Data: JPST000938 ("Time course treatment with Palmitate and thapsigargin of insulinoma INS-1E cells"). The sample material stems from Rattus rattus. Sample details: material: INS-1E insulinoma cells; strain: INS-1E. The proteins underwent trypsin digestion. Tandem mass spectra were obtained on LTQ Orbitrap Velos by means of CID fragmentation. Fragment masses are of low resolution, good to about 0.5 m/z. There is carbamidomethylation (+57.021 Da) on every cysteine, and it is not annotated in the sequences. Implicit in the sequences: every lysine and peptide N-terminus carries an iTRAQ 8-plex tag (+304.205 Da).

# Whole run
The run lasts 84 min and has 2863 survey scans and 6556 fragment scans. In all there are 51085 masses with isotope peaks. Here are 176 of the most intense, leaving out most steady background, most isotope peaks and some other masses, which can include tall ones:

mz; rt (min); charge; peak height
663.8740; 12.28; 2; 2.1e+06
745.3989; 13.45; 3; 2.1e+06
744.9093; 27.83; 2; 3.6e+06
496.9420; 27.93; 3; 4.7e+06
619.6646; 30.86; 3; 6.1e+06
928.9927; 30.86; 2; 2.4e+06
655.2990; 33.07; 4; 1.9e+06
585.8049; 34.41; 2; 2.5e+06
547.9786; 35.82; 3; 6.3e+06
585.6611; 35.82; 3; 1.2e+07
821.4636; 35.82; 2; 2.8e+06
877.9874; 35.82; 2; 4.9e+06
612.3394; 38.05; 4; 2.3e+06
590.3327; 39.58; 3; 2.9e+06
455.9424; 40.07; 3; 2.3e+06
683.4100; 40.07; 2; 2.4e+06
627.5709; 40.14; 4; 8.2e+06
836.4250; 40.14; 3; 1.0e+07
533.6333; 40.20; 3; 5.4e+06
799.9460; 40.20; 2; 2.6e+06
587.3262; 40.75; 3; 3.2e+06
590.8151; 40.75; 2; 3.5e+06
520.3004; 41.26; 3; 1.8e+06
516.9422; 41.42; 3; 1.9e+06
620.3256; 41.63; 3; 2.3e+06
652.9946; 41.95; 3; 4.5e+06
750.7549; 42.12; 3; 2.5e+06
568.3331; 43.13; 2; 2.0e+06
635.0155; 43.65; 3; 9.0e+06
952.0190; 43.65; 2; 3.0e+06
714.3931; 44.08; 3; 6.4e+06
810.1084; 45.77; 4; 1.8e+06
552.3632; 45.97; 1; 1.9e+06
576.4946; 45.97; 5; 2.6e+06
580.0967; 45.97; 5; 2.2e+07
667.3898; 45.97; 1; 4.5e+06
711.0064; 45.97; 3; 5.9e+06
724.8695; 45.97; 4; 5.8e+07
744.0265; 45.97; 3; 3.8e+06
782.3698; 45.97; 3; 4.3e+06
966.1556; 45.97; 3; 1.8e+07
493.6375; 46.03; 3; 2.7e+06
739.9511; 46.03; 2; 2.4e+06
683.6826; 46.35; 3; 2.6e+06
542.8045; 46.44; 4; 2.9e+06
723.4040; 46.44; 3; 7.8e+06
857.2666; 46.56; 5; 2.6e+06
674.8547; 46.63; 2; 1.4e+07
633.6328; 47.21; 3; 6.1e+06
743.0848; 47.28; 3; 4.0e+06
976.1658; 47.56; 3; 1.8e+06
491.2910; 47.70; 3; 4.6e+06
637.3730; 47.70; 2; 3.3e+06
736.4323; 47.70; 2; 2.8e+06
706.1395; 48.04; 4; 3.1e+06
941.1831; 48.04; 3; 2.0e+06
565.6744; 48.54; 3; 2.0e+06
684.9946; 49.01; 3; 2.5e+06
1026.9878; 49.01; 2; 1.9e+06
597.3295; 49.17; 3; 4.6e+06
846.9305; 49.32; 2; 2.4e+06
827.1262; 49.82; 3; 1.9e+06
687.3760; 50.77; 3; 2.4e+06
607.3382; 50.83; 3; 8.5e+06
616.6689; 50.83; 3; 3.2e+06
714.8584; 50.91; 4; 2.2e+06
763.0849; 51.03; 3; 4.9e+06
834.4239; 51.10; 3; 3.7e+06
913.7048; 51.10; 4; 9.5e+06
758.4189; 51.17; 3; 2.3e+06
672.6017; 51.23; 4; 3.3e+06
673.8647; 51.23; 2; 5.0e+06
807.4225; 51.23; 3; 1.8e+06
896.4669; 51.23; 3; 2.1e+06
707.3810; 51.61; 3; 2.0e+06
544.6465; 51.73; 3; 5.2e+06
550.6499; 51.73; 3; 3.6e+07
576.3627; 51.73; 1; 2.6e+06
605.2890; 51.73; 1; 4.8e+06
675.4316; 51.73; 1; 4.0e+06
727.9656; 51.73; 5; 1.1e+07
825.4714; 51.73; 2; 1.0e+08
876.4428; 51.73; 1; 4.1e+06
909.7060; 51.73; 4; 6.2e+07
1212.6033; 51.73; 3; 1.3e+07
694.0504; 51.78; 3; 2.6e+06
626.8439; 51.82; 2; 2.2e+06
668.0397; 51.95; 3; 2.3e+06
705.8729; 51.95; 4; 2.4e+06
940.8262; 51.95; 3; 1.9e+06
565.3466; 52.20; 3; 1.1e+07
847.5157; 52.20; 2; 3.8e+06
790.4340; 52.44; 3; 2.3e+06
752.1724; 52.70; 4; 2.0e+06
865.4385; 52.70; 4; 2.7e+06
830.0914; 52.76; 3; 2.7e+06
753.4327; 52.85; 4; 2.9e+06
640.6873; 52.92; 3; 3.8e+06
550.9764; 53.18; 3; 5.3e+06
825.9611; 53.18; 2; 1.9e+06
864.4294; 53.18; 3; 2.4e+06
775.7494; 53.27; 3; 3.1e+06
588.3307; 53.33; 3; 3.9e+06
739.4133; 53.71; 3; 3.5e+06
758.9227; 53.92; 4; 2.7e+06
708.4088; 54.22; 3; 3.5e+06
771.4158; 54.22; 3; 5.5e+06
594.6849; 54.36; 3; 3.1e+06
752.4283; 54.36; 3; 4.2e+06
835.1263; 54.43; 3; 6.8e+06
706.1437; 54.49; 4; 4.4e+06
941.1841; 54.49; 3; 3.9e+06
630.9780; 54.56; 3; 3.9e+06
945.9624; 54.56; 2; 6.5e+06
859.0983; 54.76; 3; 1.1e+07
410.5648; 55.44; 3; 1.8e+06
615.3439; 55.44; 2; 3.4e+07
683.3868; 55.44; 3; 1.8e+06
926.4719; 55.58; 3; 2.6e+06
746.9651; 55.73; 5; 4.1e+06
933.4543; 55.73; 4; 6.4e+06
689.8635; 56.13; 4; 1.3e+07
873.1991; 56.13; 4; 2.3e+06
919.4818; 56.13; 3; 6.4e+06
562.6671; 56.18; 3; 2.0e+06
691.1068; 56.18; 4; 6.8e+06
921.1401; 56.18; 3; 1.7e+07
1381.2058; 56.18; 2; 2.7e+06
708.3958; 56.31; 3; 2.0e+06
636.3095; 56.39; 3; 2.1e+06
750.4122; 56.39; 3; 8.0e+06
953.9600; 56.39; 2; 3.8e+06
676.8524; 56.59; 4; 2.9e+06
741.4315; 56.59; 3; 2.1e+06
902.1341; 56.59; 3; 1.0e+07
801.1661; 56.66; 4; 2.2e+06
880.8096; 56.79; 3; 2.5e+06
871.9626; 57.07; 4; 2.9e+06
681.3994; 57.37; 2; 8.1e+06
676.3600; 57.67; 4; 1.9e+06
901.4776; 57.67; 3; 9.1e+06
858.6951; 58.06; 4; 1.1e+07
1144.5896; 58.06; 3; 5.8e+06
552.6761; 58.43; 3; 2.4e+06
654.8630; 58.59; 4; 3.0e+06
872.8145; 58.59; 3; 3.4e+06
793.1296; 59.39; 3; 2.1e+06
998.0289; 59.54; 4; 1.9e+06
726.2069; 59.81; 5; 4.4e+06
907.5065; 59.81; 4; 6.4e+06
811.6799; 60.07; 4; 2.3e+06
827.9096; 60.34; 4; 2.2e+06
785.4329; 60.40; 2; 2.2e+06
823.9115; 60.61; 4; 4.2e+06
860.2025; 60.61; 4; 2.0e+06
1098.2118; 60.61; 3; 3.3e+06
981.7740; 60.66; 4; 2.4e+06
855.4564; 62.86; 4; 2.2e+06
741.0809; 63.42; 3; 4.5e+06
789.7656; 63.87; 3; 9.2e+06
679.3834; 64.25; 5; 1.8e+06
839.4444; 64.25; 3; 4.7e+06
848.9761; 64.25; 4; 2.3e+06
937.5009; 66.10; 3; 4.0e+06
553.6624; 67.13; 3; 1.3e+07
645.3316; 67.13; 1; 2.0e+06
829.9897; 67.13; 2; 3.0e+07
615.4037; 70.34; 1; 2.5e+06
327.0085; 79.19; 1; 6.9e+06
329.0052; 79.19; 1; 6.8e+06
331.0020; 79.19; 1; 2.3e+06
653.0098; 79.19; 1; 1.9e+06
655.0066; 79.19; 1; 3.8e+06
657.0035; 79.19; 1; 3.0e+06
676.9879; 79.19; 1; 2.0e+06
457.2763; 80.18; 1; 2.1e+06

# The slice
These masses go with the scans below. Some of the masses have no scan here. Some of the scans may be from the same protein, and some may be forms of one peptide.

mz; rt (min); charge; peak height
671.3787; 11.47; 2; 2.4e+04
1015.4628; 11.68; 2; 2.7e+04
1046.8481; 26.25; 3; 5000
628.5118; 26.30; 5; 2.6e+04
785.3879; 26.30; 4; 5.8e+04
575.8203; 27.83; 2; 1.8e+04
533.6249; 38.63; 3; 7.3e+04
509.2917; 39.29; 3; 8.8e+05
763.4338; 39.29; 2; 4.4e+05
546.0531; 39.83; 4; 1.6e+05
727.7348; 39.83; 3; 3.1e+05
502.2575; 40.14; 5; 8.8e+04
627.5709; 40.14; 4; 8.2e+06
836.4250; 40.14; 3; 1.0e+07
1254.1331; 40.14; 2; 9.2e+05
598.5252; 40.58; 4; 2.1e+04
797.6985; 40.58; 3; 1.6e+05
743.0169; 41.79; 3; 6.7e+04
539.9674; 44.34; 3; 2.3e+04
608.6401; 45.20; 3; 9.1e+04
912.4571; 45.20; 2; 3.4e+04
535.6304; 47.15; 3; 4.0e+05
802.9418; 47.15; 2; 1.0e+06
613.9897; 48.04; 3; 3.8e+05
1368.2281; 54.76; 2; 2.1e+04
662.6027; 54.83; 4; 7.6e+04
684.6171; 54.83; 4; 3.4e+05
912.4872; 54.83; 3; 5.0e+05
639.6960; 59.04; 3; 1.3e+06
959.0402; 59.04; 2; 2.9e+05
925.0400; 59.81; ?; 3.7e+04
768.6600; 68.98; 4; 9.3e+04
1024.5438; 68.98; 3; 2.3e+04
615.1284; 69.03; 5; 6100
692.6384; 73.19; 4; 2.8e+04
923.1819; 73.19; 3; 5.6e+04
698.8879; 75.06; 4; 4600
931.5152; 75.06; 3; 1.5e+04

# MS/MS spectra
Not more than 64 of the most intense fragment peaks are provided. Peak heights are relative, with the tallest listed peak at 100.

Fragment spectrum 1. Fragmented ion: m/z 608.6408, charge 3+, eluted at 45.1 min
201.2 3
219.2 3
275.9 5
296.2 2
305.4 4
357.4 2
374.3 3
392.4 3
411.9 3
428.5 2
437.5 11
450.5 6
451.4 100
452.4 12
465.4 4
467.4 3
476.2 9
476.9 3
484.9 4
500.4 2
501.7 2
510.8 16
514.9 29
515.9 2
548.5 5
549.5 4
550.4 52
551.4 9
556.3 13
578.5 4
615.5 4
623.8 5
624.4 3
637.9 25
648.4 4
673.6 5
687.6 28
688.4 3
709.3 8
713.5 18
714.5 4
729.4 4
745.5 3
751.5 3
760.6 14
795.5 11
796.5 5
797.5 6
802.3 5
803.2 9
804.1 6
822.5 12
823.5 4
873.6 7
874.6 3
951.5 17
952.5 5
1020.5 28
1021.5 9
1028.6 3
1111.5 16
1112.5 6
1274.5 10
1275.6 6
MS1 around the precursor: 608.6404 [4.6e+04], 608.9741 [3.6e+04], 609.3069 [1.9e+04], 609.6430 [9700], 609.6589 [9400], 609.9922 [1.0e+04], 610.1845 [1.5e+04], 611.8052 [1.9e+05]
Fragment assignments: y(1) +K 451.4, y(2) +V 550.4, y(2)++ 275.9, y(3) +Y 713.5, y(3)++ 357.4, y(4) +C 873.6, y(4)++ 437.5, b(1) +C 465.4, b(3) +ED 709.3, b(4) +L 822.5, b(4)++ 411.9, b(5) +E 951.5, b(5)++ 476.2, b(6) +C 1111.5, b(6)++ 556.3, b(7) +Y 1274.5, b(7)++ 637.9, b(8)++ +V 687.6, b(5)-H2O++ 467.4, y(1) iso1 452.4, y(2) iso1 551.4, y(3) iso1 714.5, b(4) iso1 823.5, y(4) iso1 874.6, b(5) iso1 952.5, b(6) iso1 1112.5, b(7) iso1 1275.6
Best candidate: CEDLECYVK
Match confidence: high
Other candidates: n/a

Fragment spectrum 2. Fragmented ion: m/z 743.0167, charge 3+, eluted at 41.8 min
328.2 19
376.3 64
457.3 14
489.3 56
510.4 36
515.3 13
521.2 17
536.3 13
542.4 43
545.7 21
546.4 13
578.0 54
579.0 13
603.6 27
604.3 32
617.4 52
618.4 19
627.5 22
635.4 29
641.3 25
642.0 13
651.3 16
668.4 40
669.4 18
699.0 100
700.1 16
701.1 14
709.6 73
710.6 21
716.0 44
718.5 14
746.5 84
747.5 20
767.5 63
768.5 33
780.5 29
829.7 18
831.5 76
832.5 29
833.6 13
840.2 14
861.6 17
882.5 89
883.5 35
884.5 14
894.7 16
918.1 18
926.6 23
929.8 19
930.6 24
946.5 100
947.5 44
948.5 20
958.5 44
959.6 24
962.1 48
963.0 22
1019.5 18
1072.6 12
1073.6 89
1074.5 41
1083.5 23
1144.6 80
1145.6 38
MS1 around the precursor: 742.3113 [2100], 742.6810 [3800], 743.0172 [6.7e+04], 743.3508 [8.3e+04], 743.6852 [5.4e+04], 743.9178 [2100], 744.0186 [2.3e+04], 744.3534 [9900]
Fragment assignments: y(4) 521.2, y(5) +F 668.4, y(6) +Y 831.5, y(7) +D 946.5, y(8) +H 1083.5, y(8)++ 542.4, y(9)++ +A 578.0, y(10)++ +D 635.4, y(15)++ 926.6, b(1) +A 376.3, b(2) +I 489.3, b(3) +Q 617.4, b(4) +E 746.5, b(6) +PD 958.5, b(7) +D 1073.6, b(8) +A 1144.6, b(9)++ +H 641.3, b(10)++ +D 699.0, b(11)++ +Y 780.5, b(13)++ +FQ 918.1, a(4) 718.5, b(3) iso1 618.4, y(5) iso1 669.4, b(4) iso1 747.5, y(6) iso1 832.5, y(7) iso1 947.5, b(6) iso1 959.6, b(7) iso1 1074.5, b(8) iso1 1145.6
Best candidate: AIQEPDDAHDYFQM[Oxidation]AR
Match confidence: high
Other candidates: n/a

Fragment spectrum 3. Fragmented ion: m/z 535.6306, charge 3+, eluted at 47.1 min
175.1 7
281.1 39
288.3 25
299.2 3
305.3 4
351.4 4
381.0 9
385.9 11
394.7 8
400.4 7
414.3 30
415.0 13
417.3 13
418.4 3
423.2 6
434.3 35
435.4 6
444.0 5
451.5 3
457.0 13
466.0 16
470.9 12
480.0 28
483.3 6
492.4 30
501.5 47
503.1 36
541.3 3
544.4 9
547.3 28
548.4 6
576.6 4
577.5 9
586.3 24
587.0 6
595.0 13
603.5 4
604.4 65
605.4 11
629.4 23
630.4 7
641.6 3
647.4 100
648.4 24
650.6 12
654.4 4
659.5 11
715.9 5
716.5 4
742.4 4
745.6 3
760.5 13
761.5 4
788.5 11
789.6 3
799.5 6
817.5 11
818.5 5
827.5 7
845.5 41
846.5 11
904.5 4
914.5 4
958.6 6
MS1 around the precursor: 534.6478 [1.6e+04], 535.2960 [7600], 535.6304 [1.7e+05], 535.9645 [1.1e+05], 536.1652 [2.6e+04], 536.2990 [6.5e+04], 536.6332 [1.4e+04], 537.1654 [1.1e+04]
Fragment assignments: y(1) +R 175.1, y(2) +L 288.3, y(3) +E 417.3, y(5) +ET 647.4, y(6) +I 760.5, y(6)++ 381.0, y(7) +G 817.5, y(8) +S 904.5, y(9)++ +P 501.5, b(1) +E 434.3, b(2) +L 547.3, b(3) +G 604.4, b(5) +PS 788.5, b(6) +G 845.5, b(7) +I 958.6, b(7)++ 480.0, b(8)++ +E 544.4, b(9)++ +T 595.0, b(10)++ +E 659.5, y(5)-H2O 629.4, y(6)-H2O 742.4, y(7)-H2O 799.5, y(9)-H2O++ 492.4, y(11)-H2O++ 577.5, b(6)-H2O 827.5, b(6)-H2O++ 414.3, b(7)-H2O++ 470.9, b(10)-H2O++ 650.6, y(3) iso1 418.4, b(1) iso1 435.4, b(2) iso1 548.4, b(3) iso1 605.4, y(5) iso1 648.4, y(6) iso1 761.5, b(5) iso1 789.6, y(7) iso1 818.5, b(6) iso1 846.5
Best candidate: ELGPSGIETELR
Match confidence: high
Other candidates: n/a

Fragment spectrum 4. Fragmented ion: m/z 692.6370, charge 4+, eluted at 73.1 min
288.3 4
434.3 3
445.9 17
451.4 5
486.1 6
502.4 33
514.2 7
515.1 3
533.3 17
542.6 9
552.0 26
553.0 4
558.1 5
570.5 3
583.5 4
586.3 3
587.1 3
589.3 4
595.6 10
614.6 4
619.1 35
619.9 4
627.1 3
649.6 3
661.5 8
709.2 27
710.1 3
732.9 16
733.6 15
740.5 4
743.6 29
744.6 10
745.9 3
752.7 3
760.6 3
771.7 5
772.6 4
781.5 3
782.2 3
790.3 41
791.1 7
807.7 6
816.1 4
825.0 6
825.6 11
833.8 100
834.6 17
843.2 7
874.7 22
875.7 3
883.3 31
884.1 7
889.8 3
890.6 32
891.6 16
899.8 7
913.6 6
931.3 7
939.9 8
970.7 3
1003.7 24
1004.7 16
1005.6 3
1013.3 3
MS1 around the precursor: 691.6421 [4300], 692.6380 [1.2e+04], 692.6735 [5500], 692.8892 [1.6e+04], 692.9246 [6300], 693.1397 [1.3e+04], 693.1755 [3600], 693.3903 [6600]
Fragment assignments: y(2) +LR 288.3, y(5) +FPE 661.5, y(7) +HD 913.6, y(10)++ +PLL 619.1, y(12)++ +LD 732.9, y(13)++ +N 790.3, y(14)++ +S 833.8, y(15)++ +V 883.3, y(17)++ +FL 1013.3, b(1) +E 434.3, b(2) +V 533.3, b(4) +PI 743.6, b(5) +F 890.6, b(6) +L 1003.7, b(6)++ 502.4, b(7)++ +V 552.0, b(8)++ +S 595.6, b(10)++ +NL 709.2, b(4) iso1 744.6, b(5) iso1 891.6, b(6) iso1 1004.7
Best candidate: EVPIFLVSNLDPLLHDFPELR
Match confidence: high
Other candidates: n/a

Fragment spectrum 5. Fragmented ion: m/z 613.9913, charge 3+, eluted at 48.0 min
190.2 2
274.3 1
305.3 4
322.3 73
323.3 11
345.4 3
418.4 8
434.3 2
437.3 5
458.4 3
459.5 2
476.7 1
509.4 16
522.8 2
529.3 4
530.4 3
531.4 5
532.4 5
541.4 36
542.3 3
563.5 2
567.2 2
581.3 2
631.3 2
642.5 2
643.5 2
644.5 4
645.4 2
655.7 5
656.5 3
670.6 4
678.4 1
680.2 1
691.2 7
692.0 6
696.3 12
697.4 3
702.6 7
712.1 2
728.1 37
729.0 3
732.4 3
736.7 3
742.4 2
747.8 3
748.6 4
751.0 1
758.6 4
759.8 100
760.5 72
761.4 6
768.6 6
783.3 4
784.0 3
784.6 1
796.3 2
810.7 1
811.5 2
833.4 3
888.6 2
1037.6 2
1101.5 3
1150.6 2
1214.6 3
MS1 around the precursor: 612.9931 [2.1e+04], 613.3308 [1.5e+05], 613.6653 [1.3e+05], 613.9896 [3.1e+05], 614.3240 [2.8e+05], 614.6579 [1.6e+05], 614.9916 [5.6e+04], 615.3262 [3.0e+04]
Fragment assignments: y(2) +FR 322.3, y(3) +D 437.3, y(6) +PM[Oxidation]D 796.3, y(8)++ +ER 541.4, y(11)++ +LLD 712.1, b(1) +L 418.4, b(2) +L 531.4, b(3) +L 644.5, b(5) +DE 888.6, b(9)++ 702.6, b(10)++ +D 759.8, y(2)-NH3 305.3, b(3) iso1 645.4
Best candidate: LLLDERPM[Oxidation]DDFR
Match confidence: high
Other candidates: n/a

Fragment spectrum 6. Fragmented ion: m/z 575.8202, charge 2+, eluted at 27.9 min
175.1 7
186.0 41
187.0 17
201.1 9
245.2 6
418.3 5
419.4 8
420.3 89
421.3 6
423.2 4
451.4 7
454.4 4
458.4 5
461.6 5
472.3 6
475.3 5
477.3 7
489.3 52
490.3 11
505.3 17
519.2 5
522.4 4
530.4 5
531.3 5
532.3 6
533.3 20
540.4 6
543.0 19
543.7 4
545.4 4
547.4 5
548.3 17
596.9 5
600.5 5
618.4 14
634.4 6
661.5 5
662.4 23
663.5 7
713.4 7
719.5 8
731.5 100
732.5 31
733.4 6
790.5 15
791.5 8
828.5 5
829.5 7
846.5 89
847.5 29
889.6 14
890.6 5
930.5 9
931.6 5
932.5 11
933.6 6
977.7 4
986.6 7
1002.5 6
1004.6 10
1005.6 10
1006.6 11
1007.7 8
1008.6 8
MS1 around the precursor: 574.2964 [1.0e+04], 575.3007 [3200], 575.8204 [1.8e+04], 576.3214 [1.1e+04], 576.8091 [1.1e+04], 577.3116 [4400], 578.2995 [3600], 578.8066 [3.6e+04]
Fragment assignments: y(1) +R 175.1, y(5) 489.3, y(6) +E 618.4, y(7) +L 731.5, b(1) +D 420.3, b(2) +L 533.3, b(3) +E 662.4, b(4) +G 719.5, b(5) +A 790.5, b(6) +V 889.6, y(5)-NH3 472.3, y(7)-H2O 713.4, a(2) 505.3, a(3) 634.4, b(1) iso1 421.3, y(5) iso1 490.3, b(3) iso1 663.5, y(7) iso1 732.5, b(5) iso1 791.5, b(6) iso1 890.6
Best candidate: DLEGAVSR
Match confidence: high
Other candidates: n/a

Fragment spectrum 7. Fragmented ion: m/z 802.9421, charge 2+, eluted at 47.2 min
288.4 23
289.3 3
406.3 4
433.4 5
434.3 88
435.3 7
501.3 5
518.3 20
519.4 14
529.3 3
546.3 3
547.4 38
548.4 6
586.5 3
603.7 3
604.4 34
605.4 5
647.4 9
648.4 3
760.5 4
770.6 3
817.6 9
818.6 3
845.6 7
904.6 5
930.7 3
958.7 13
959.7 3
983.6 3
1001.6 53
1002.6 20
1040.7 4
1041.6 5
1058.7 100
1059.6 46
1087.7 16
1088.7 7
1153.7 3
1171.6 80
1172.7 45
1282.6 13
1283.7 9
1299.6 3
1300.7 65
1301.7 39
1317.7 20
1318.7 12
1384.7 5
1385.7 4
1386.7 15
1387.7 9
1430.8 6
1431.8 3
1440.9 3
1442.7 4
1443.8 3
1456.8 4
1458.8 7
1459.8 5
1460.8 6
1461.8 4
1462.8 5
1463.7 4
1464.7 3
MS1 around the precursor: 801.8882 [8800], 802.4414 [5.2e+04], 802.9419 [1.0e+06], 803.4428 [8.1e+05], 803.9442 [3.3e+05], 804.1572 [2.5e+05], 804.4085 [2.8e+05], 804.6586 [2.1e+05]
The same neutral mass as scan 3, at another charge and at about the same time. The peaks in common include that scan's b(2), b(3), b(6), b(7), y(2), y(5), y(7) and y(8).
Fragment assignments: y(2) +LR 288.4, y(4) +TE 518.3, y(5) +E 647.4, y(7) +GI 817.6, y(8) +S 904.6, y(9) +P 1001.6, y(10) +G 1058.7, y(11) +L 1171.6, b(1) +E 434.3, b(2) +L 547.4, b(3) +G 604.4, b(6) +PSG 845.6, b(7) +I 958.7, b(8) +E 1087.7, b(10) +TE 1317.7, b(11) +L 1430.8, y(9)-H2O 983.6, y(10)-H2O 1040.7, y(10)-NH3 1041.6, y(11)-H2O 1153.7, b(5)-H2O 770.6, a(1) 406.3, a(7) 930.7, b(1) iso1 435.3, b(2) iso1 548.4, b(3) iso1 605.4, y(5) iso1 648.4, y(7) iso1 818.6, b(7) iso1 959.7, y(9) iso1 1002.6, y(10) iso1 1059.6, b(8) iso1 1088.7, y(11) iso1 1172.7, b(10) iso1 1318.7, b(11) iso1 1431.8
Best candidate: ELGPSGIETELR
Match confidence: high
Other candidates: n/a

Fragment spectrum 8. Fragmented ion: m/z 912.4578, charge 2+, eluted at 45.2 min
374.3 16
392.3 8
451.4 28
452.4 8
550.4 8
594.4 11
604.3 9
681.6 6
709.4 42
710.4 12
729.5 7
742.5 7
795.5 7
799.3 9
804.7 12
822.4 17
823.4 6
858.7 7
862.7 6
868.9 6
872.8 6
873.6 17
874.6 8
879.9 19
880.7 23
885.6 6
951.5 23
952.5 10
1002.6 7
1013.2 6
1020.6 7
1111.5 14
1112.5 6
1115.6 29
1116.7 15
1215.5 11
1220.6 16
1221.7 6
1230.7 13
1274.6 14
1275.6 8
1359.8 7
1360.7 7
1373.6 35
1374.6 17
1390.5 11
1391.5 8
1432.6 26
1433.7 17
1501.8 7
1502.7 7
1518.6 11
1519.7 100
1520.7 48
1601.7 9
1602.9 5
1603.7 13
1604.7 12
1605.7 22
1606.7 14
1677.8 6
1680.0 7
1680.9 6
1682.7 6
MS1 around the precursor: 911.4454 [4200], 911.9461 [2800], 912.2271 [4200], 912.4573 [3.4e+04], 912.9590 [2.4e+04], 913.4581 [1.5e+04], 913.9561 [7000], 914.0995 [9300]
Same neutral mass as scan 1, at another charge and at about the same time. Shared peaks include scan 1's b(3), b(4), b(5), b(6), b(7), y(1), y(2) and y(4).
Fragment assignments: y(1) +K 451.4, y(2) +V 550.4, y(4) +CY 873.6, y(5) +E 1002.6, y(6) +L 1115.6, y(7) +D 1230.7, y(8) +E 1359.8, b(2) +CE 594.4, b(3) +D 709.4, b(4) +L 822.4, b(5) +E 951.5, b(6) +C 1111.5, b(7) +Y 1274.6, b(8) +V 1373.6, y(1) iso1 452.4, b(3) iso1 710.4, b(4) iso1 823.4, y(4) iso1 874.6, b(5) iso1 952.5, b(6) iso1 1112.5, y(6) iso1 1116.7, b(7) iso1 1275.6, y(8) iso1 1360.7, b(8) iso1 1374.6
Best candidate: CEDLECYVK
Match confidence: high
Other candidates: n/a

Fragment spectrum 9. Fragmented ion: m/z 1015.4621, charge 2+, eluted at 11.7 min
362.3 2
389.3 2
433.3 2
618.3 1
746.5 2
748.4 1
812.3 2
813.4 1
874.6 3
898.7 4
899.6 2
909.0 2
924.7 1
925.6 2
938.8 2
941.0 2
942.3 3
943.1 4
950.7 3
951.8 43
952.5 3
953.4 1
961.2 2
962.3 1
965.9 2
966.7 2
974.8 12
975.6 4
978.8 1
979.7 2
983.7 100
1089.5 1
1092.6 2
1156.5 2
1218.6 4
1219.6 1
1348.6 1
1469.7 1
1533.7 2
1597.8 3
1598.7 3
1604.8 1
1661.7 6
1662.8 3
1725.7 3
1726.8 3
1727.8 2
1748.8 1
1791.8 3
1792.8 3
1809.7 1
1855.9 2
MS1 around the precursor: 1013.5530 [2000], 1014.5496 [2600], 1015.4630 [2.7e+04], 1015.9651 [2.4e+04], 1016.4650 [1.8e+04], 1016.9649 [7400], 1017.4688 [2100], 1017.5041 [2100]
Fragment assignments: y(3) +VDR 389.3, y(13) 1597.8, b(1) +G 362.3, b(2) +A 433.3, b(5) +GQQ 746.5, b(6) +Q 874.6, b(9) +SQE 1218.6, b(14) 1855.9, b(9) iso1 1219.6, y(13) iso1 1598.7
Best candidate: GAGQQQSQEM[Oxidation]M[Oxidation]EVDR
Match confidence: fairly high
Other candidates: n/a

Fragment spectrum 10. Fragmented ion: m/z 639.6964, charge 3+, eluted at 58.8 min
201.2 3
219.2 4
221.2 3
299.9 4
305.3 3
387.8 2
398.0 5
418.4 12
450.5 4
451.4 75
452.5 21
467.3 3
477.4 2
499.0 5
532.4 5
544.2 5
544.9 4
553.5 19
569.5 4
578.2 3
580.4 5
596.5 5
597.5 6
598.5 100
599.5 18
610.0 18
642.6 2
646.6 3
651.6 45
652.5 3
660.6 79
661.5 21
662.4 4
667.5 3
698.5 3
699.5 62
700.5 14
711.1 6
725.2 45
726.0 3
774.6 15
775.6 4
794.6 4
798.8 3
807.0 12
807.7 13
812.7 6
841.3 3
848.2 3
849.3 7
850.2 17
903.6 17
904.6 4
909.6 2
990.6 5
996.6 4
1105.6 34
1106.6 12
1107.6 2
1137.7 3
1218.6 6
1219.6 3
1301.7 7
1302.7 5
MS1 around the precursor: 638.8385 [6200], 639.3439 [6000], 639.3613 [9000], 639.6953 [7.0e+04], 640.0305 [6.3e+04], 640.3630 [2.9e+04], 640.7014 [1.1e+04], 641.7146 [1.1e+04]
Fragment assignments: y(1) +K 451.4, y(2) +F 598.5, y(2)++ 299.9, y(3) +T 699.5, y(4) +L 812.7, b(1) +L 418.4, b(2) +N 532.4, b(4) +EL 774.6, b(5) +E 903.6, b(6) +S 990.6, b(7) +D 1105.6, b(7)++ 553.5, b(8) +L 1218.6, b(8)++ 610.0, b(9)++ +T 660.6, y(2)-H2O 580.4, y(4)-H2O 794.6, y(5)-H2O 909.6, y(6)-H2O 996.6, b(9)-H2O++ 651.6, b(10)-H2O++ 725.2, y(2) iso1 599.5, y(3) iso1 700.5, b(4) iso1 775.6, b(5) iso1 904.6, b(7) iso1 1106.6, b(8) iso1 1219.6
Best candidate: LNELESDLTFK
Match confidence: high
Other candidates: n/a

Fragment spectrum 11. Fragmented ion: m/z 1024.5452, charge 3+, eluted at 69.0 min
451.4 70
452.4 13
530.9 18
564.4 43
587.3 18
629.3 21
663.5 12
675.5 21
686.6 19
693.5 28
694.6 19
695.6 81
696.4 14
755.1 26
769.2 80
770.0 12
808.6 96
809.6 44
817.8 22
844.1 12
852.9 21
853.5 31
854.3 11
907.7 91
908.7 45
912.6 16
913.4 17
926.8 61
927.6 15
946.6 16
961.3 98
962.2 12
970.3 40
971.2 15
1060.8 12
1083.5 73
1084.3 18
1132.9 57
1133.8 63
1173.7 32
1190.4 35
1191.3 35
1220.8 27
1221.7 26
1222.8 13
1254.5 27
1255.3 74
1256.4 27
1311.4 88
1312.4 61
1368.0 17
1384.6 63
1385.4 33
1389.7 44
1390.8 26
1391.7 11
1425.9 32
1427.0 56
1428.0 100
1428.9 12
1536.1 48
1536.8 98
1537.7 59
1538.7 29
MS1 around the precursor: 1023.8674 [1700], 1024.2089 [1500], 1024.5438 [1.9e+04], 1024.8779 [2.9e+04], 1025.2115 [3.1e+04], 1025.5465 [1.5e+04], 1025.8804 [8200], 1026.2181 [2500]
Fragment assignments: y(1) +K 451.4, y(2) +L 564.4, y(3) +E 693.5, y(4) +D 808.6, y(5) +V 907.7, y(7) +II 1133.8, y(8) +S 1220.8, y(9) +F 1368.0, b(5) 946.6, b(6)++ +N 530.9, b(7) +L 1173.7, b(7)++ 587.3, b(9) +TD 1389.7, b(9)++ 695.6, b(10) +F 1536.8, b(11)++ +P 817.8, b(12)++ +A 852.9, b(13)++ +F 926.8, b(14)++ +S 970.3, b(16)++ +II 1083.5, b(17)++ +V 1132.9, b(18)++ +D 1190.4, b(19)++ +E 1254.5, b(20)++ +L 1311.4, y(3)-H2O 675.5, b(12)-H2O++ 844.1, y(1) iso1 452.4, y(4) iso1 809.6, y(5) iso1 908.7, b(9) iso1 1390.8, b(10) iso1 1537.7
Best candidate: HM[Oxidation]EEVNLTDFPAFSIIVDELK
Match confidence: high
Other candidates: n/a

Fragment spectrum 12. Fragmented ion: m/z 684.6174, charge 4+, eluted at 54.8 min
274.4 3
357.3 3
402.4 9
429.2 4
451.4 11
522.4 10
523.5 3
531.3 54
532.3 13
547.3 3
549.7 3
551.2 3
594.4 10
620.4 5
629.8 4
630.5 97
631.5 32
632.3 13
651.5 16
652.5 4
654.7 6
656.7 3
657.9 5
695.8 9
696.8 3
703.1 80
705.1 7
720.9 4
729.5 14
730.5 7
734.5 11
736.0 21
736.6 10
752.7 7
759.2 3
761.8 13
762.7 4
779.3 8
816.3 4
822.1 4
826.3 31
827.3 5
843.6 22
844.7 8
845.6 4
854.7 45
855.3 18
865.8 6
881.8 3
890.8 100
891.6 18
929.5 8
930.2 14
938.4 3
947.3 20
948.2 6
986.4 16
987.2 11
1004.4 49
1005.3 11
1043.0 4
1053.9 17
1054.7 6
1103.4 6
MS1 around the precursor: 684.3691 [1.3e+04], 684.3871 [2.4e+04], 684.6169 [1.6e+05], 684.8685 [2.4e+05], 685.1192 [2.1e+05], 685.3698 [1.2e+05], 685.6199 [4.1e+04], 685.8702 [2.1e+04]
Fragment assignments: y(2) +VR 274.4, y(3) +Q 402.4, y(4) +E 531.3, y(5) +V 630.5, y(6) +V 729.5, y(7) +N 843.6, b(4) 734.5, b(10)++ 705.1, b(11)++ +L 761.8, b(12)++ +E 826.3, b(13)++ +E 890.8, b(14)++ +L 947.3, b(15)++ +N 1004.4, b(16)++ +V 1053.9, b(17)++ +V 1103.4, y(4) iso1 532.3, y(5) iso1 631.5, y(6) iso1 730.5, y(7) iso1 844.7
Best candidate: SINDPEHPLTLEELNVVEQVR
Match confidence: high
Other candidates: n/a

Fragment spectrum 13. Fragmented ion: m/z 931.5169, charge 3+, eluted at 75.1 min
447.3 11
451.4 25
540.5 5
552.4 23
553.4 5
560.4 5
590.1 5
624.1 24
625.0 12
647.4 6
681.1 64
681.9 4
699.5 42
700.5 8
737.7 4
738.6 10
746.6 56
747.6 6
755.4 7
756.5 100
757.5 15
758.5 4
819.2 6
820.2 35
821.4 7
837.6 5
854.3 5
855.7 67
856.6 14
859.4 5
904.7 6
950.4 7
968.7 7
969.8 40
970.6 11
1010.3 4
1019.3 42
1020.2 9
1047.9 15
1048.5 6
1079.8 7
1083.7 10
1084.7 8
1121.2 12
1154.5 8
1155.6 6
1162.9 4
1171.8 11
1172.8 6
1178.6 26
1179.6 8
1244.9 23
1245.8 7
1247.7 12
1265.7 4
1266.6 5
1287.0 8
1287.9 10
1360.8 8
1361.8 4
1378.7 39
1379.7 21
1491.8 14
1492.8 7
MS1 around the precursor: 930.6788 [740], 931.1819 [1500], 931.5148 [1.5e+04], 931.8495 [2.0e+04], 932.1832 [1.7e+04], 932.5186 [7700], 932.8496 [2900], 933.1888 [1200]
Fragment assignments: y(1) +K 451.4, y(2) +T 552.4, y(3) +F 699.5, y(4) +G 756.5, y(6) +IV 968.7, y(7) +D 1083.7, b(5) 950.4, b(7) +EV 1178.6, b(8) +S 1265.7, b(9) +I 1378.7, b(10) +L 1491.8, b(10)++ 746.6, b(11)++ +F 820.2, b(14)++ +ADI 969.8, b(15)++ +V 1019.3, b(16)++ +G 1047.9, b(17)++ +F 1121.2, b(18)++ +T 1171.8, y(11)-H2O++ 755.4, b(8)-H2O 1247.7, b(9)-H2O++ 681.1, b(12)++ or y(5) 855.7, y(2) iso1 553.4, y(3) iso1 700.5, y(4) iso1 757.5, y(7) iso1 1084.7, b(7) iso1 1179.6, b(9) iso1 1379.7, b(10) iso1 1492.8
Best candidate: M[Oxidation]QQIEEVSILFADIVGFTK
Match confidence: high
Other candidates: n/a

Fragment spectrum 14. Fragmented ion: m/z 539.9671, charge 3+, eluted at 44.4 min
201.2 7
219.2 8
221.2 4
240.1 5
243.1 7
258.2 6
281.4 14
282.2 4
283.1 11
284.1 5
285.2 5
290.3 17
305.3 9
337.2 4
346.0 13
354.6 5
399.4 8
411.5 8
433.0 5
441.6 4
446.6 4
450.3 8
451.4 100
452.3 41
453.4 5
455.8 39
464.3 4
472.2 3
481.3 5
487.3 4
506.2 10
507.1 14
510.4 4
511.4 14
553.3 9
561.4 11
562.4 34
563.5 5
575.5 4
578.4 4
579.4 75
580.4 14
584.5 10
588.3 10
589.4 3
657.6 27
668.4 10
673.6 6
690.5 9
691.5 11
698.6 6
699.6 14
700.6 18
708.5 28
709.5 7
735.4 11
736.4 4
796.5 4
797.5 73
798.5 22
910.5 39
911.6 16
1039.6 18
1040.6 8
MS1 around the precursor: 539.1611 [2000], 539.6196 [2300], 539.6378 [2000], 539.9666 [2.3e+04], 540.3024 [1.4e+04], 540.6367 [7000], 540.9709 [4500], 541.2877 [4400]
Fragment assignments: y(1) +K 451.4, y(2) +Q 579.4, y(2)++ 290.3, y(3) +E 708.5, y(4)++ +L 411.5, b(2) +FT 553.3, b(3) +D 668.4, b(4) +E 797.5, b(4)++ 399.4, b(5) +L 910.5, b(5)++ 455.8, b(6) +E 1039.6, y(2)-H2O 561.4, y(2)-NH3 562.4, y(3)-H2O 690.5, y(3)-NH3 691.5, b(6)-H2O++ 511.4, y(2)-NH3 iso1 563.5, y(2) iso1 580.4, y(3) iso1 709.5, b(4) iso1 798.5, b(5) iso1 911.6, b(6) iso1 1040.6
Best candidate: FTDELEQK
Match confidence: high
Other candidates: n/a

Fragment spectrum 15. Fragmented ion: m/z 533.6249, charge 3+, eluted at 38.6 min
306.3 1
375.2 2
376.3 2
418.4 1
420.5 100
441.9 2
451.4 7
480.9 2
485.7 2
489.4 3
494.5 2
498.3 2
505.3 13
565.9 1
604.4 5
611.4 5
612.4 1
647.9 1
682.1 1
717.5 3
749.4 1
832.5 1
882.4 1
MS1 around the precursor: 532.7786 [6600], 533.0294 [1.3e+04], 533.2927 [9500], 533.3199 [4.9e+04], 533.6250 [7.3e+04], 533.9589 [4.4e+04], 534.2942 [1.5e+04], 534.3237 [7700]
Fragment assignments: y(1) +K 451.4, y(2) +C 611.4, y(5) +DS[Dehydrated]S 882.4, y(5)++ 441.9, b(1) +A 376.3, b(2) +L 489.4, b(3) +D 604.4, b(4) +L 717.5, b(5) +D 832.5, y(2) iso1 612.4
Best candidate: ALDLDS[Dehydrated]SCK
Match confidence: low
Other candidates: ALDLDSS[Dehydrated]CK - low

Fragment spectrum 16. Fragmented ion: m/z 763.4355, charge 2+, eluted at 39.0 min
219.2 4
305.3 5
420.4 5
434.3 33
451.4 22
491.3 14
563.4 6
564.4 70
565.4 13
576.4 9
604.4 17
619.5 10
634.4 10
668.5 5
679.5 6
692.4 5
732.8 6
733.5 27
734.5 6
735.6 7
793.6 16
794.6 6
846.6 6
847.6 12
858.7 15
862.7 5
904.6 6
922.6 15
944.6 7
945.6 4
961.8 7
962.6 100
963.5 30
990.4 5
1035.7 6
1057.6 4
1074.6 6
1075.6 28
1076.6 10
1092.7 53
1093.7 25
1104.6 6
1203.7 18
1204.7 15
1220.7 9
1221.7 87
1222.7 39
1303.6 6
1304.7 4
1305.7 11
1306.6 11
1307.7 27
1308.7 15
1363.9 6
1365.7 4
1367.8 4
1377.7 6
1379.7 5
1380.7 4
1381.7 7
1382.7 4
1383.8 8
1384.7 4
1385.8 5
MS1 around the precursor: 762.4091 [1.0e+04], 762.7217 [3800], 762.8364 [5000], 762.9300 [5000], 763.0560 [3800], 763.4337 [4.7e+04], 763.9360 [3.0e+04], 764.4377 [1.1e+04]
Fragment assignments: y(1) +K 451.4, y(2) +L 564.4, y(3) +D 679.5, y(4) +N 793.6, y(5) +E 922.6, y(6) +L 1035.7, y(7) +G 1092.7, b(1) +E 434.3, b(2) +G 491.3, b(3) +L 604.4, b(4) +E 733.5, b(5) +N 847.6, b(6) +D 962.6, b(7) +L 1075.6, y(5)-H2O 904.6, y(7)-H2O 1074.6, b(6)-H2O 944.6, b(7)-H2O 1057.6, a(3) 576.4, y(2) iso1 565.4, b(4) iso1 734.5, y(4) iso1 794.6, b(6) iso1 963.5, b(7) iso1 1076.6, y(7) iso1 1093.7
Best candidate: EGLENDLK
Match confidence: high
Other candidates: n/a

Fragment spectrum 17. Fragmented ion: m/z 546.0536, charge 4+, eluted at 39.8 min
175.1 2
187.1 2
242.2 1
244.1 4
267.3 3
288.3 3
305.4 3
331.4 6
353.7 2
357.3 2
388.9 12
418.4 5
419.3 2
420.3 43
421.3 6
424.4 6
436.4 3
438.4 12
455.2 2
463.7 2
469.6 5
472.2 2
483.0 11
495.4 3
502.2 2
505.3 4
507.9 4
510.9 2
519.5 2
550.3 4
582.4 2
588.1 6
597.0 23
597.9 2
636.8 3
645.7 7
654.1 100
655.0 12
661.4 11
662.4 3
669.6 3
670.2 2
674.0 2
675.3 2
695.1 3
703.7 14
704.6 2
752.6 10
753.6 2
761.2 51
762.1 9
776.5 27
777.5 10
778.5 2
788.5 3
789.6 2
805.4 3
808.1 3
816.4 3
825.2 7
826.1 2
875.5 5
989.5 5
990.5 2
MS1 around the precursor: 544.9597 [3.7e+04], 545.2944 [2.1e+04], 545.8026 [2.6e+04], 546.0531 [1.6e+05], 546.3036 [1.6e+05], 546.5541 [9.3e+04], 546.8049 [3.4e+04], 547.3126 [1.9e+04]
Fragment assignments: y(1) +R 175.1, y(4)++ +EKV 418.4, y(5)++ +E 483.0, y(7)++ +VE 597.0, y(8)++ +N 654.1, y(9)++ +V 703.7, y(10)++ +D 761.2, y(11)++ +Q 825.2, b(1) +D 420.3, b(3) +IQ 661.4, b(4) +D 776.5, b(4)++ 388.9, b(5) +V 875.5, b(5)++ 438.4, b(6) +N 989.5, b(6)++ 495.4, a(2) 505.3, b(1) iso1 421.3, b(3) iso1 662.4, b(4) iso1 777.5, b(6) iso1 990.5
Best candidate: DIQDVNVEEEKVR
Match confidence: high
Other candidates: n/a

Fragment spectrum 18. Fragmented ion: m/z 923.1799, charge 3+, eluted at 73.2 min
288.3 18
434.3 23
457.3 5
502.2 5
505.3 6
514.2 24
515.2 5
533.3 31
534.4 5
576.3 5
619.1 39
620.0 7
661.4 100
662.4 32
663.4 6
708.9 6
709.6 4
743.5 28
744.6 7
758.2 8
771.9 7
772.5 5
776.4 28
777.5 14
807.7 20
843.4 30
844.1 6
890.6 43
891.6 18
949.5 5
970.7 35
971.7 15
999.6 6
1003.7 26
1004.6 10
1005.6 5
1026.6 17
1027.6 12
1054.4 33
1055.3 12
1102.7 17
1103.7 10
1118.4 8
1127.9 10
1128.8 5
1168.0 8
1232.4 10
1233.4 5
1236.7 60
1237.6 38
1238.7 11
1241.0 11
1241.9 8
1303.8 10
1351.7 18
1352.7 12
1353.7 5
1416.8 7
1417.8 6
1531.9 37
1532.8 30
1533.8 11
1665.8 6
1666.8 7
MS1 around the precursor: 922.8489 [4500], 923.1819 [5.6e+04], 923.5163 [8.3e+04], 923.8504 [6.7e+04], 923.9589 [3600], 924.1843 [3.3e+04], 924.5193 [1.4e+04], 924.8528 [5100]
Same neutral mass as scan 4, in a different charge state and at about the same time. Shared peaks include scan 4's b(2), b(4), b(5), b(6), b(10)++, y(2), y(5) and y(10)++.
Fragment assignments: y(2) +LR 288.3, y(5) +FPE 661.4, y(6) +D 776.4, y(7)++ +H 457.3, y(8) +L 1026.6, y(10) +PL 1236.7, y(10)++ 619.1, y(11) +D 1351.7, y(14) +SNL 1665.8, y(19)++ 1118.4, b(1) +E 434.3, b(2) +V 533.3, b(4) +PI 743.5, b(5) +F 890.6, b(6) +L 1003.7, b(7) +V 1102.7, b(9) +SN 1303.8, b(10) +L 1416.8, b(10)++ 708.9, b(11) +D 1531.9, b(16)++ 1054.4, b(17)++ +F 1127.9, b(19)++ +PE 1241.0, a(2) 505.3, y(4) or y(8)++ 514.2, b(2) iso1 534.4, y(5) iso1 662.4, b(4) iso1 744.6, y(6) iso1 777.5, b(5) iso1 891.6, b(6) iso1 1004.6, y(8) iso1 1027.6, b(7) iso1 1103.7, y(10) iso1 1237.6, y(11) iso1 1352.7, b(10) iso1 1417.8, b(11) iso1 1532.8, y(14) iso1 1666.8
Best candidate: EVPIFLVSNLDPLLHDFPELR
Match confidence: high
Other candidates: n/a

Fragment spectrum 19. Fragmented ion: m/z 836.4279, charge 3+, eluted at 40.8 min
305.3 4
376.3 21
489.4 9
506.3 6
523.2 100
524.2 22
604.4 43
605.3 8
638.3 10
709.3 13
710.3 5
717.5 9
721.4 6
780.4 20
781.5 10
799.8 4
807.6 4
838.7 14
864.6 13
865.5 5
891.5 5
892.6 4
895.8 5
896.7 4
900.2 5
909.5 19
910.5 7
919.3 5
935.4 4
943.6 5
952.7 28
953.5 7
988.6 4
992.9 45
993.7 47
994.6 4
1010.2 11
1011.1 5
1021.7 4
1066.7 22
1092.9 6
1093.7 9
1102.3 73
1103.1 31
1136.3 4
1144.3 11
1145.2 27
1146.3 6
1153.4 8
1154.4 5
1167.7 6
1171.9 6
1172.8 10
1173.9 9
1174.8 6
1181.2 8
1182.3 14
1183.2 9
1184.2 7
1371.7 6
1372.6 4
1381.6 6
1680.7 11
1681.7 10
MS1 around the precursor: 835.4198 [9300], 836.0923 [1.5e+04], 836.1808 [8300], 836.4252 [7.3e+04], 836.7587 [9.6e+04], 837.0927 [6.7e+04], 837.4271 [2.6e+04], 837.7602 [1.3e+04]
Fragment assignments: y(4) 523.2, y(5) +D 638.3, y(6) +A 709.3, y(7) +A 780.4, y(8) +E 909.5, y(12)++ 838.7, y(13)++ +D 895.8, y(14)++ +L 952.7, y(15)++ +D 1010.2, y(16)++ +L 1066.7, b(1) +A 376.3, b(2) +L 489.4, b(3) +D 604.4, b(4) +L 717.5, b(9)++ 799.8, b(10)++ +E 864.6, b(11)++ +A 900.2, b(12)++ +A 935.4, b(13)++ +D 992.9, b(14)++ +G 1021.7, y(4)-NH3 506.3, y(14)-H2O++ 943.6, b(7)-H2O 988.6, y(4) iso1 524.2, b(3) iso1 605.3, y(6) iso1 710.3, y(7) iso1 781.5, y(8) iso1 910.5
Best candidate: ALDLDSSCKEAADGYQR
Match confidence: high
Other candidates: n/a

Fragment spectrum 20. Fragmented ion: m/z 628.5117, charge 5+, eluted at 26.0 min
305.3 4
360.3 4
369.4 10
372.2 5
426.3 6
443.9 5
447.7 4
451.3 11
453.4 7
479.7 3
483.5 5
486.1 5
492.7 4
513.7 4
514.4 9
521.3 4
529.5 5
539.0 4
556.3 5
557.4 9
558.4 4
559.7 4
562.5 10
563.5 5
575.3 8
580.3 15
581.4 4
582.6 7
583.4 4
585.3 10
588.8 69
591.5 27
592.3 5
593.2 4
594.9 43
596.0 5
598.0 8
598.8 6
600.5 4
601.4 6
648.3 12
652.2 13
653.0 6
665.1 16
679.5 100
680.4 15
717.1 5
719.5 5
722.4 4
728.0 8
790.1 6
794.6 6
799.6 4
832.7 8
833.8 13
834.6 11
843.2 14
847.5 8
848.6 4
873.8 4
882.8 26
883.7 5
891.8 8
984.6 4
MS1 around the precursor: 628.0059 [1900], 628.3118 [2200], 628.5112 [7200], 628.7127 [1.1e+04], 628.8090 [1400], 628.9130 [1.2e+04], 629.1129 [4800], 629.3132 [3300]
Fragment assignments: y(8)++ 591.5, y(9)++ +F 665.1, y(10)++ +D 722.4, y(13)++ +PSG 843.2, y(13)+++ 562.5, y(14)++ +P 891.8, y(14)+++ 594.9, b(1)++ +K 369.4, b(4)++ +NDM[Oxidation] 557.4, b(6)++ +DE 679.5, y(14)-H2O+++ 588.8
Best candidate: KNDM[Oxidation]DEPPSGDFGGDEEKSR
Match confidence: fairly high
Other candidates: n/a

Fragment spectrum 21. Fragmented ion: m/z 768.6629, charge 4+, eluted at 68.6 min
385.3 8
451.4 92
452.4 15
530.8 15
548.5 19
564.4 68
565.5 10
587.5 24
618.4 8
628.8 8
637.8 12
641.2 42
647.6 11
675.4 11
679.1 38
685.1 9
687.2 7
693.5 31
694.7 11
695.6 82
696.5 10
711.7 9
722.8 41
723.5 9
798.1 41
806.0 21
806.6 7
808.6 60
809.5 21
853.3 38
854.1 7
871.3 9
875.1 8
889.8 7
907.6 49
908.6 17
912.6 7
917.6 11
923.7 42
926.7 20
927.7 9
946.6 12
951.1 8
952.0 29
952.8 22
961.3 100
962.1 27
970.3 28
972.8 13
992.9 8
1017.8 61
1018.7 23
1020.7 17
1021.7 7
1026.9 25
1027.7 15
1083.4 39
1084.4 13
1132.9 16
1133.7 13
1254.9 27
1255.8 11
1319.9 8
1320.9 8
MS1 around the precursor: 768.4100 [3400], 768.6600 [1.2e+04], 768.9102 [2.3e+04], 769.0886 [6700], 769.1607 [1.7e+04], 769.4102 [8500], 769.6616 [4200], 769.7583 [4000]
Same neutral mass as scan 11, in a different charge state and at about the same time. The peaks in common include that scan's b(16)++, b(17)++, b(19)++, y(1), y(2), y(3), y(4) and y(5).
Fragment assignments: y(1) +K 451.4, y(2) +L 564.4, y(3) +E 693.5, y(4) +D 808.6, y(5) +V 907.6, y(6) +I 1020.7, b(5) 946.6, b(6)++ +N 530.8, b(7)++ +L 587.5, b(8)++ +T 637.8, b(9)++ +D 695.6, b(12)++ +FPA 853.3, b(13)++ +F 926.7, b(14)++ +S 970.3, b(15)++ +I 1026.9, b(16)++ +I 1083.4, b(17)++ +V 1132.9, b(19)++ +DE 1254.9, b(13)-H2O++ 917.6, b(15)-H2O++ 1017.8, y(1) iso1 452.4, y(2) iso1 565.5, y(3) iso1 694.7, y(4) iso1 809.5, y(5) iso1 908.6, y(6) iso1 1021.7
Best candidate: HM[Oxidation]EEVNLTDFPAFSIIVDELK
Match confidence: high
Other candidates: n/a

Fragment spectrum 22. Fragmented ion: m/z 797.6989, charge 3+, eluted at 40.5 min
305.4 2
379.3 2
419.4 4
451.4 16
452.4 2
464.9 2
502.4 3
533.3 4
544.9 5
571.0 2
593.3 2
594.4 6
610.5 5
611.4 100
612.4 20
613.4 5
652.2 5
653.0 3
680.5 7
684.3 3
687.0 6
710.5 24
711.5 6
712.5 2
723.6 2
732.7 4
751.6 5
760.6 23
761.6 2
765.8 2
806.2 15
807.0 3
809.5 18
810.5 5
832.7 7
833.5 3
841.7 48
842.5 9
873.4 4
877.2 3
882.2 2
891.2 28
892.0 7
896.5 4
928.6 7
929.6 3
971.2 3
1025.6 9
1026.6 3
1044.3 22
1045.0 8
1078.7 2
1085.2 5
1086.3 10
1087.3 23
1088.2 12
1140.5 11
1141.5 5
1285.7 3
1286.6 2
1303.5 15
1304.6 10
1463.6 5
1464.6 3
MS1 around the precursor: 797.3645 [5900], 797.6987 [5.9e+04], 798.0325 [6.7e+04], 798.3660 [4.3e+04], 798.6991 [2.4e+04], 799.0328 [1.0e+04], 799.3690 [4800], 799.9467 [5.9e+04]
Fragment assignments: y(1) +K 451.4, y(2) +C 611.4, y(3) +V 710.5, y(5) +M[Oxidation]A 928.6, y(5)++ 464.9, y(6)++ +C 544.9, b(1) +N 419.4, b(2) +N 533.3, b(3) +F 680.5, b(4) +E 809.5, b(5) +S 896.5, b(6) +E 1025.6, b(7) +D 1140.5, b(7)++ 571.0, b(8) +Y 1303.5, b(9) +C 1463.6, b(10)++ +M[Oxidation] 806.2, b(11)++ +A 841.7, b(12)++ +V 891.2, b(13)++ +C 971.2, y(2)-NH3 594.4, b(8)-H2O 1285.7, y(1) iso1 452.4, y(2) iso1 612.4, y(3) iso1 711.5, b(4) iso1 810.5, y(5) iso1 929.6, b(6) iso1 1026.6, b(7) iso1 1141.5, b(8) iso1 1304.6, b(9) iso1 1464.6
Best candidate: NNFESEDYCM[Oxidation]AVCK
Match confidence: high
Other candidates: n/a

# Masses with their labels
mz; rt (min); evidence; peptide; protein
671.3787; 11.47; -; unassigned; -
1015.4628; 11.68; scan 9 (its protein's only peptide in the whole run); GAGQQQSQEM[Oxidation]M[Oxidation]EVDR; Ppp1r7 (rests on one peptide)
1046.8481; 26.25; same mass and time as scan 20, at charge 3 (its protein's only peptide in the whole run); KNDM[Oxidation]DEPPSGDFGGDEEKSR; Chd4 (rests on one peptide)
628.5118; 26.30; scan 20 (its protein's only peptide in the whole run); KNDM[Oxidation]DEPPSGDFGGDEEKSR; Chd4 (rests on one peptide)
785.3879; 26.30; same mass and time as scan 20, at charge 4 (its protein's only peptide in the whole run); KNDM[Oxidation]DEPPSGDFGGDEEKSR; Chd4 (rests on one peptide)
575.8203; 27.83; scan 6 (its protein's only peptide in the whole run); DLEGAVSR; Pnn (rests on one peptide)
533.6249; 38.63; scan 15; ALDLDS[Dehydrated]SCK (site uncertain); Stip1
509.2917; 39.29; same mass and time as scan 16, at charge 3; EGLENDLK; Pdcd6ip
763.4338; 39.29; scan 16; EGLENDLK; Pdcd6ip
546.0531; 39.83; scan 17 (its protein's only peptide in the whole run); DIQDVNVEEEKVR; Cybc1 (rests on one peptide)
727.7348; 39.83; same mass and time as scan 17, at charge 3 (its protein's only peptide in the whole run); DIQDVNVEEEKVR; Cybc1 (rests on one peptide)
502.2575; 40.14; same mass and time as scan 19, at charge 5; ALDLDSSCKEAADGYQR; Stip1
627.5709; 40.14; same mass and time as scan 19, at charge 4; ALDLDSSCKEAADGYQR; Stip1
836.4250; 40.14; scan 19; ALDLDSSCKEAADGYQR; Stip1
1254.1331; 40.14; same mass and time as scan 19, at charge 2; ALDLDSSCKEAADGYQR; Stip1
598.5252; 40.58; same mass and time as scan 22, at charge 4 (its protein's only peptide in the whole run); NNFESEDYCM[Oxidation]AVCK; Aplp2 (rests on one peptide)
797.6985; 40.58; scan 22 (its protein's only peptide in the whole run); NNFESEDYCM[Oxidation]AVCK; Aplp2 (rests on one peptide)
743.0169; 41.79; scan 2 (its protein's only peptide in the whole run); AIQEPDDAHDYFQM[Oxidation]AR; Ttk (rests on one peptide)
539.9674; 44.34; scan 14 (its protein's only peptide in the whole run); FTDELEQK; Trnau1ap (rests on one peptide)
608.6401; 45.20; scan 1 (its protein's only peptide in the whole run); CEDLECYVK; Lsg1 (rests on one peptide)
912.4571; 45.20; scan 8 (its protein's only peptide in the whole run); CEDLECYVK; Lsg1 (rests on one peptide)
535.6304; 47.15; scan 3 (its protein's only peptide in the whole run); ELGPSGIETELR; Wdr36 (rests on one peptide)
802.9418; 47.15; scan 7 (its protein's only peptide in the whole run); ELGPSGIETELR; Wdr36 (rests on one peptide)
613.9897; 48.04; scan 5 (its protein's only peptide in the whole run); LLLDERPM[Oxidation]DDFR; Pnma8b (rests on one peptide)
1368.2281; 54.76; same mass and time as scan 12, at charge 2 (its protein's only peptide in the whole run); SINDPEHPLTLEELNVVEQVR; Ciao2b (rests on one peptide)
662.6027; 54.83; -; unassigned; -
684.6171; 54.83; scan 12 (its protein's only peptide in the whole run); SINDPEHPLTLEELNVVEQVR; Ciao2b (rests on one peptide)
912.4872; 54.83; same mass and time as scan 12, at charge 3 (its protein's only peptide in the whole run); SINDPEHPLTLEELNVVEQVR; Ciao2b (rests on one peptide)
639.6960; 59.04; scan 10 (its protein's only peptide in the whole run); LNELESDLTFK; Pdxdc1 (rests on one peptide)
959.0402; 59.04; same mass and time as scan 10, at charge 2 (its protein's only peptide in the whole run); LNELESDLTFK; Pdxdc1 (rests on one peptide)
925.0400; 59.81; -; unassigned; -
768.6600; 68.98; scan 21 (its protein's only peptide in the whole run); HM[Oxidation]EEVNLTDFPAFSIIVDELK; Epm2aip1 (rests on one peptide)
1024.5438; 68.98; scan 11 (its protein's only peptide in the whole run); HM[Oxidation]EEVNLTDFPAFSIIVDELK; Epm2aip1 (rests on one peptide)
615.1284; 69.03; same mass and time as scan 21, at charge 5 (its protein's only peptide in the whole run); HM[Oxidation]EEVNLTDFPAFSIIVDELK; Epm2aip1 (rests on one peptide)
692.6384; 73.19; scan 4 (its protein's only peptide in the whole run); EVPIFLVSNLDPLLHDFPELR; Irgm (rests on one peptide)
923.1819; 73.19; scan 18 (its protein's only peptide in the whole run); EVPIFLVSNLDPLLHDFPELR; Irgm (rests on one peptide)
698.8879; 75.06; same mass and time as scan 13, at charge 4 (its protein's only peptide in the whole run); M[Oxidation]QQIEEVSILFADIVGFTK; Adcy9 (rests on one peptide)
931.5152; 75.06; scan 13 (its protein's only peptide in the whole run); M[Oxidation]QQIEEVSILFADIVGFTK; Adcy9 (rests on one peptide)

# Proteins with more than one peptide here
- Scans 15 and 19: 2 peptides of Stress-induced-phosphoprotein 1 (Stip1, O35814, Rattus norvegicus). These scans cover residues 454-470 of its 543 residues.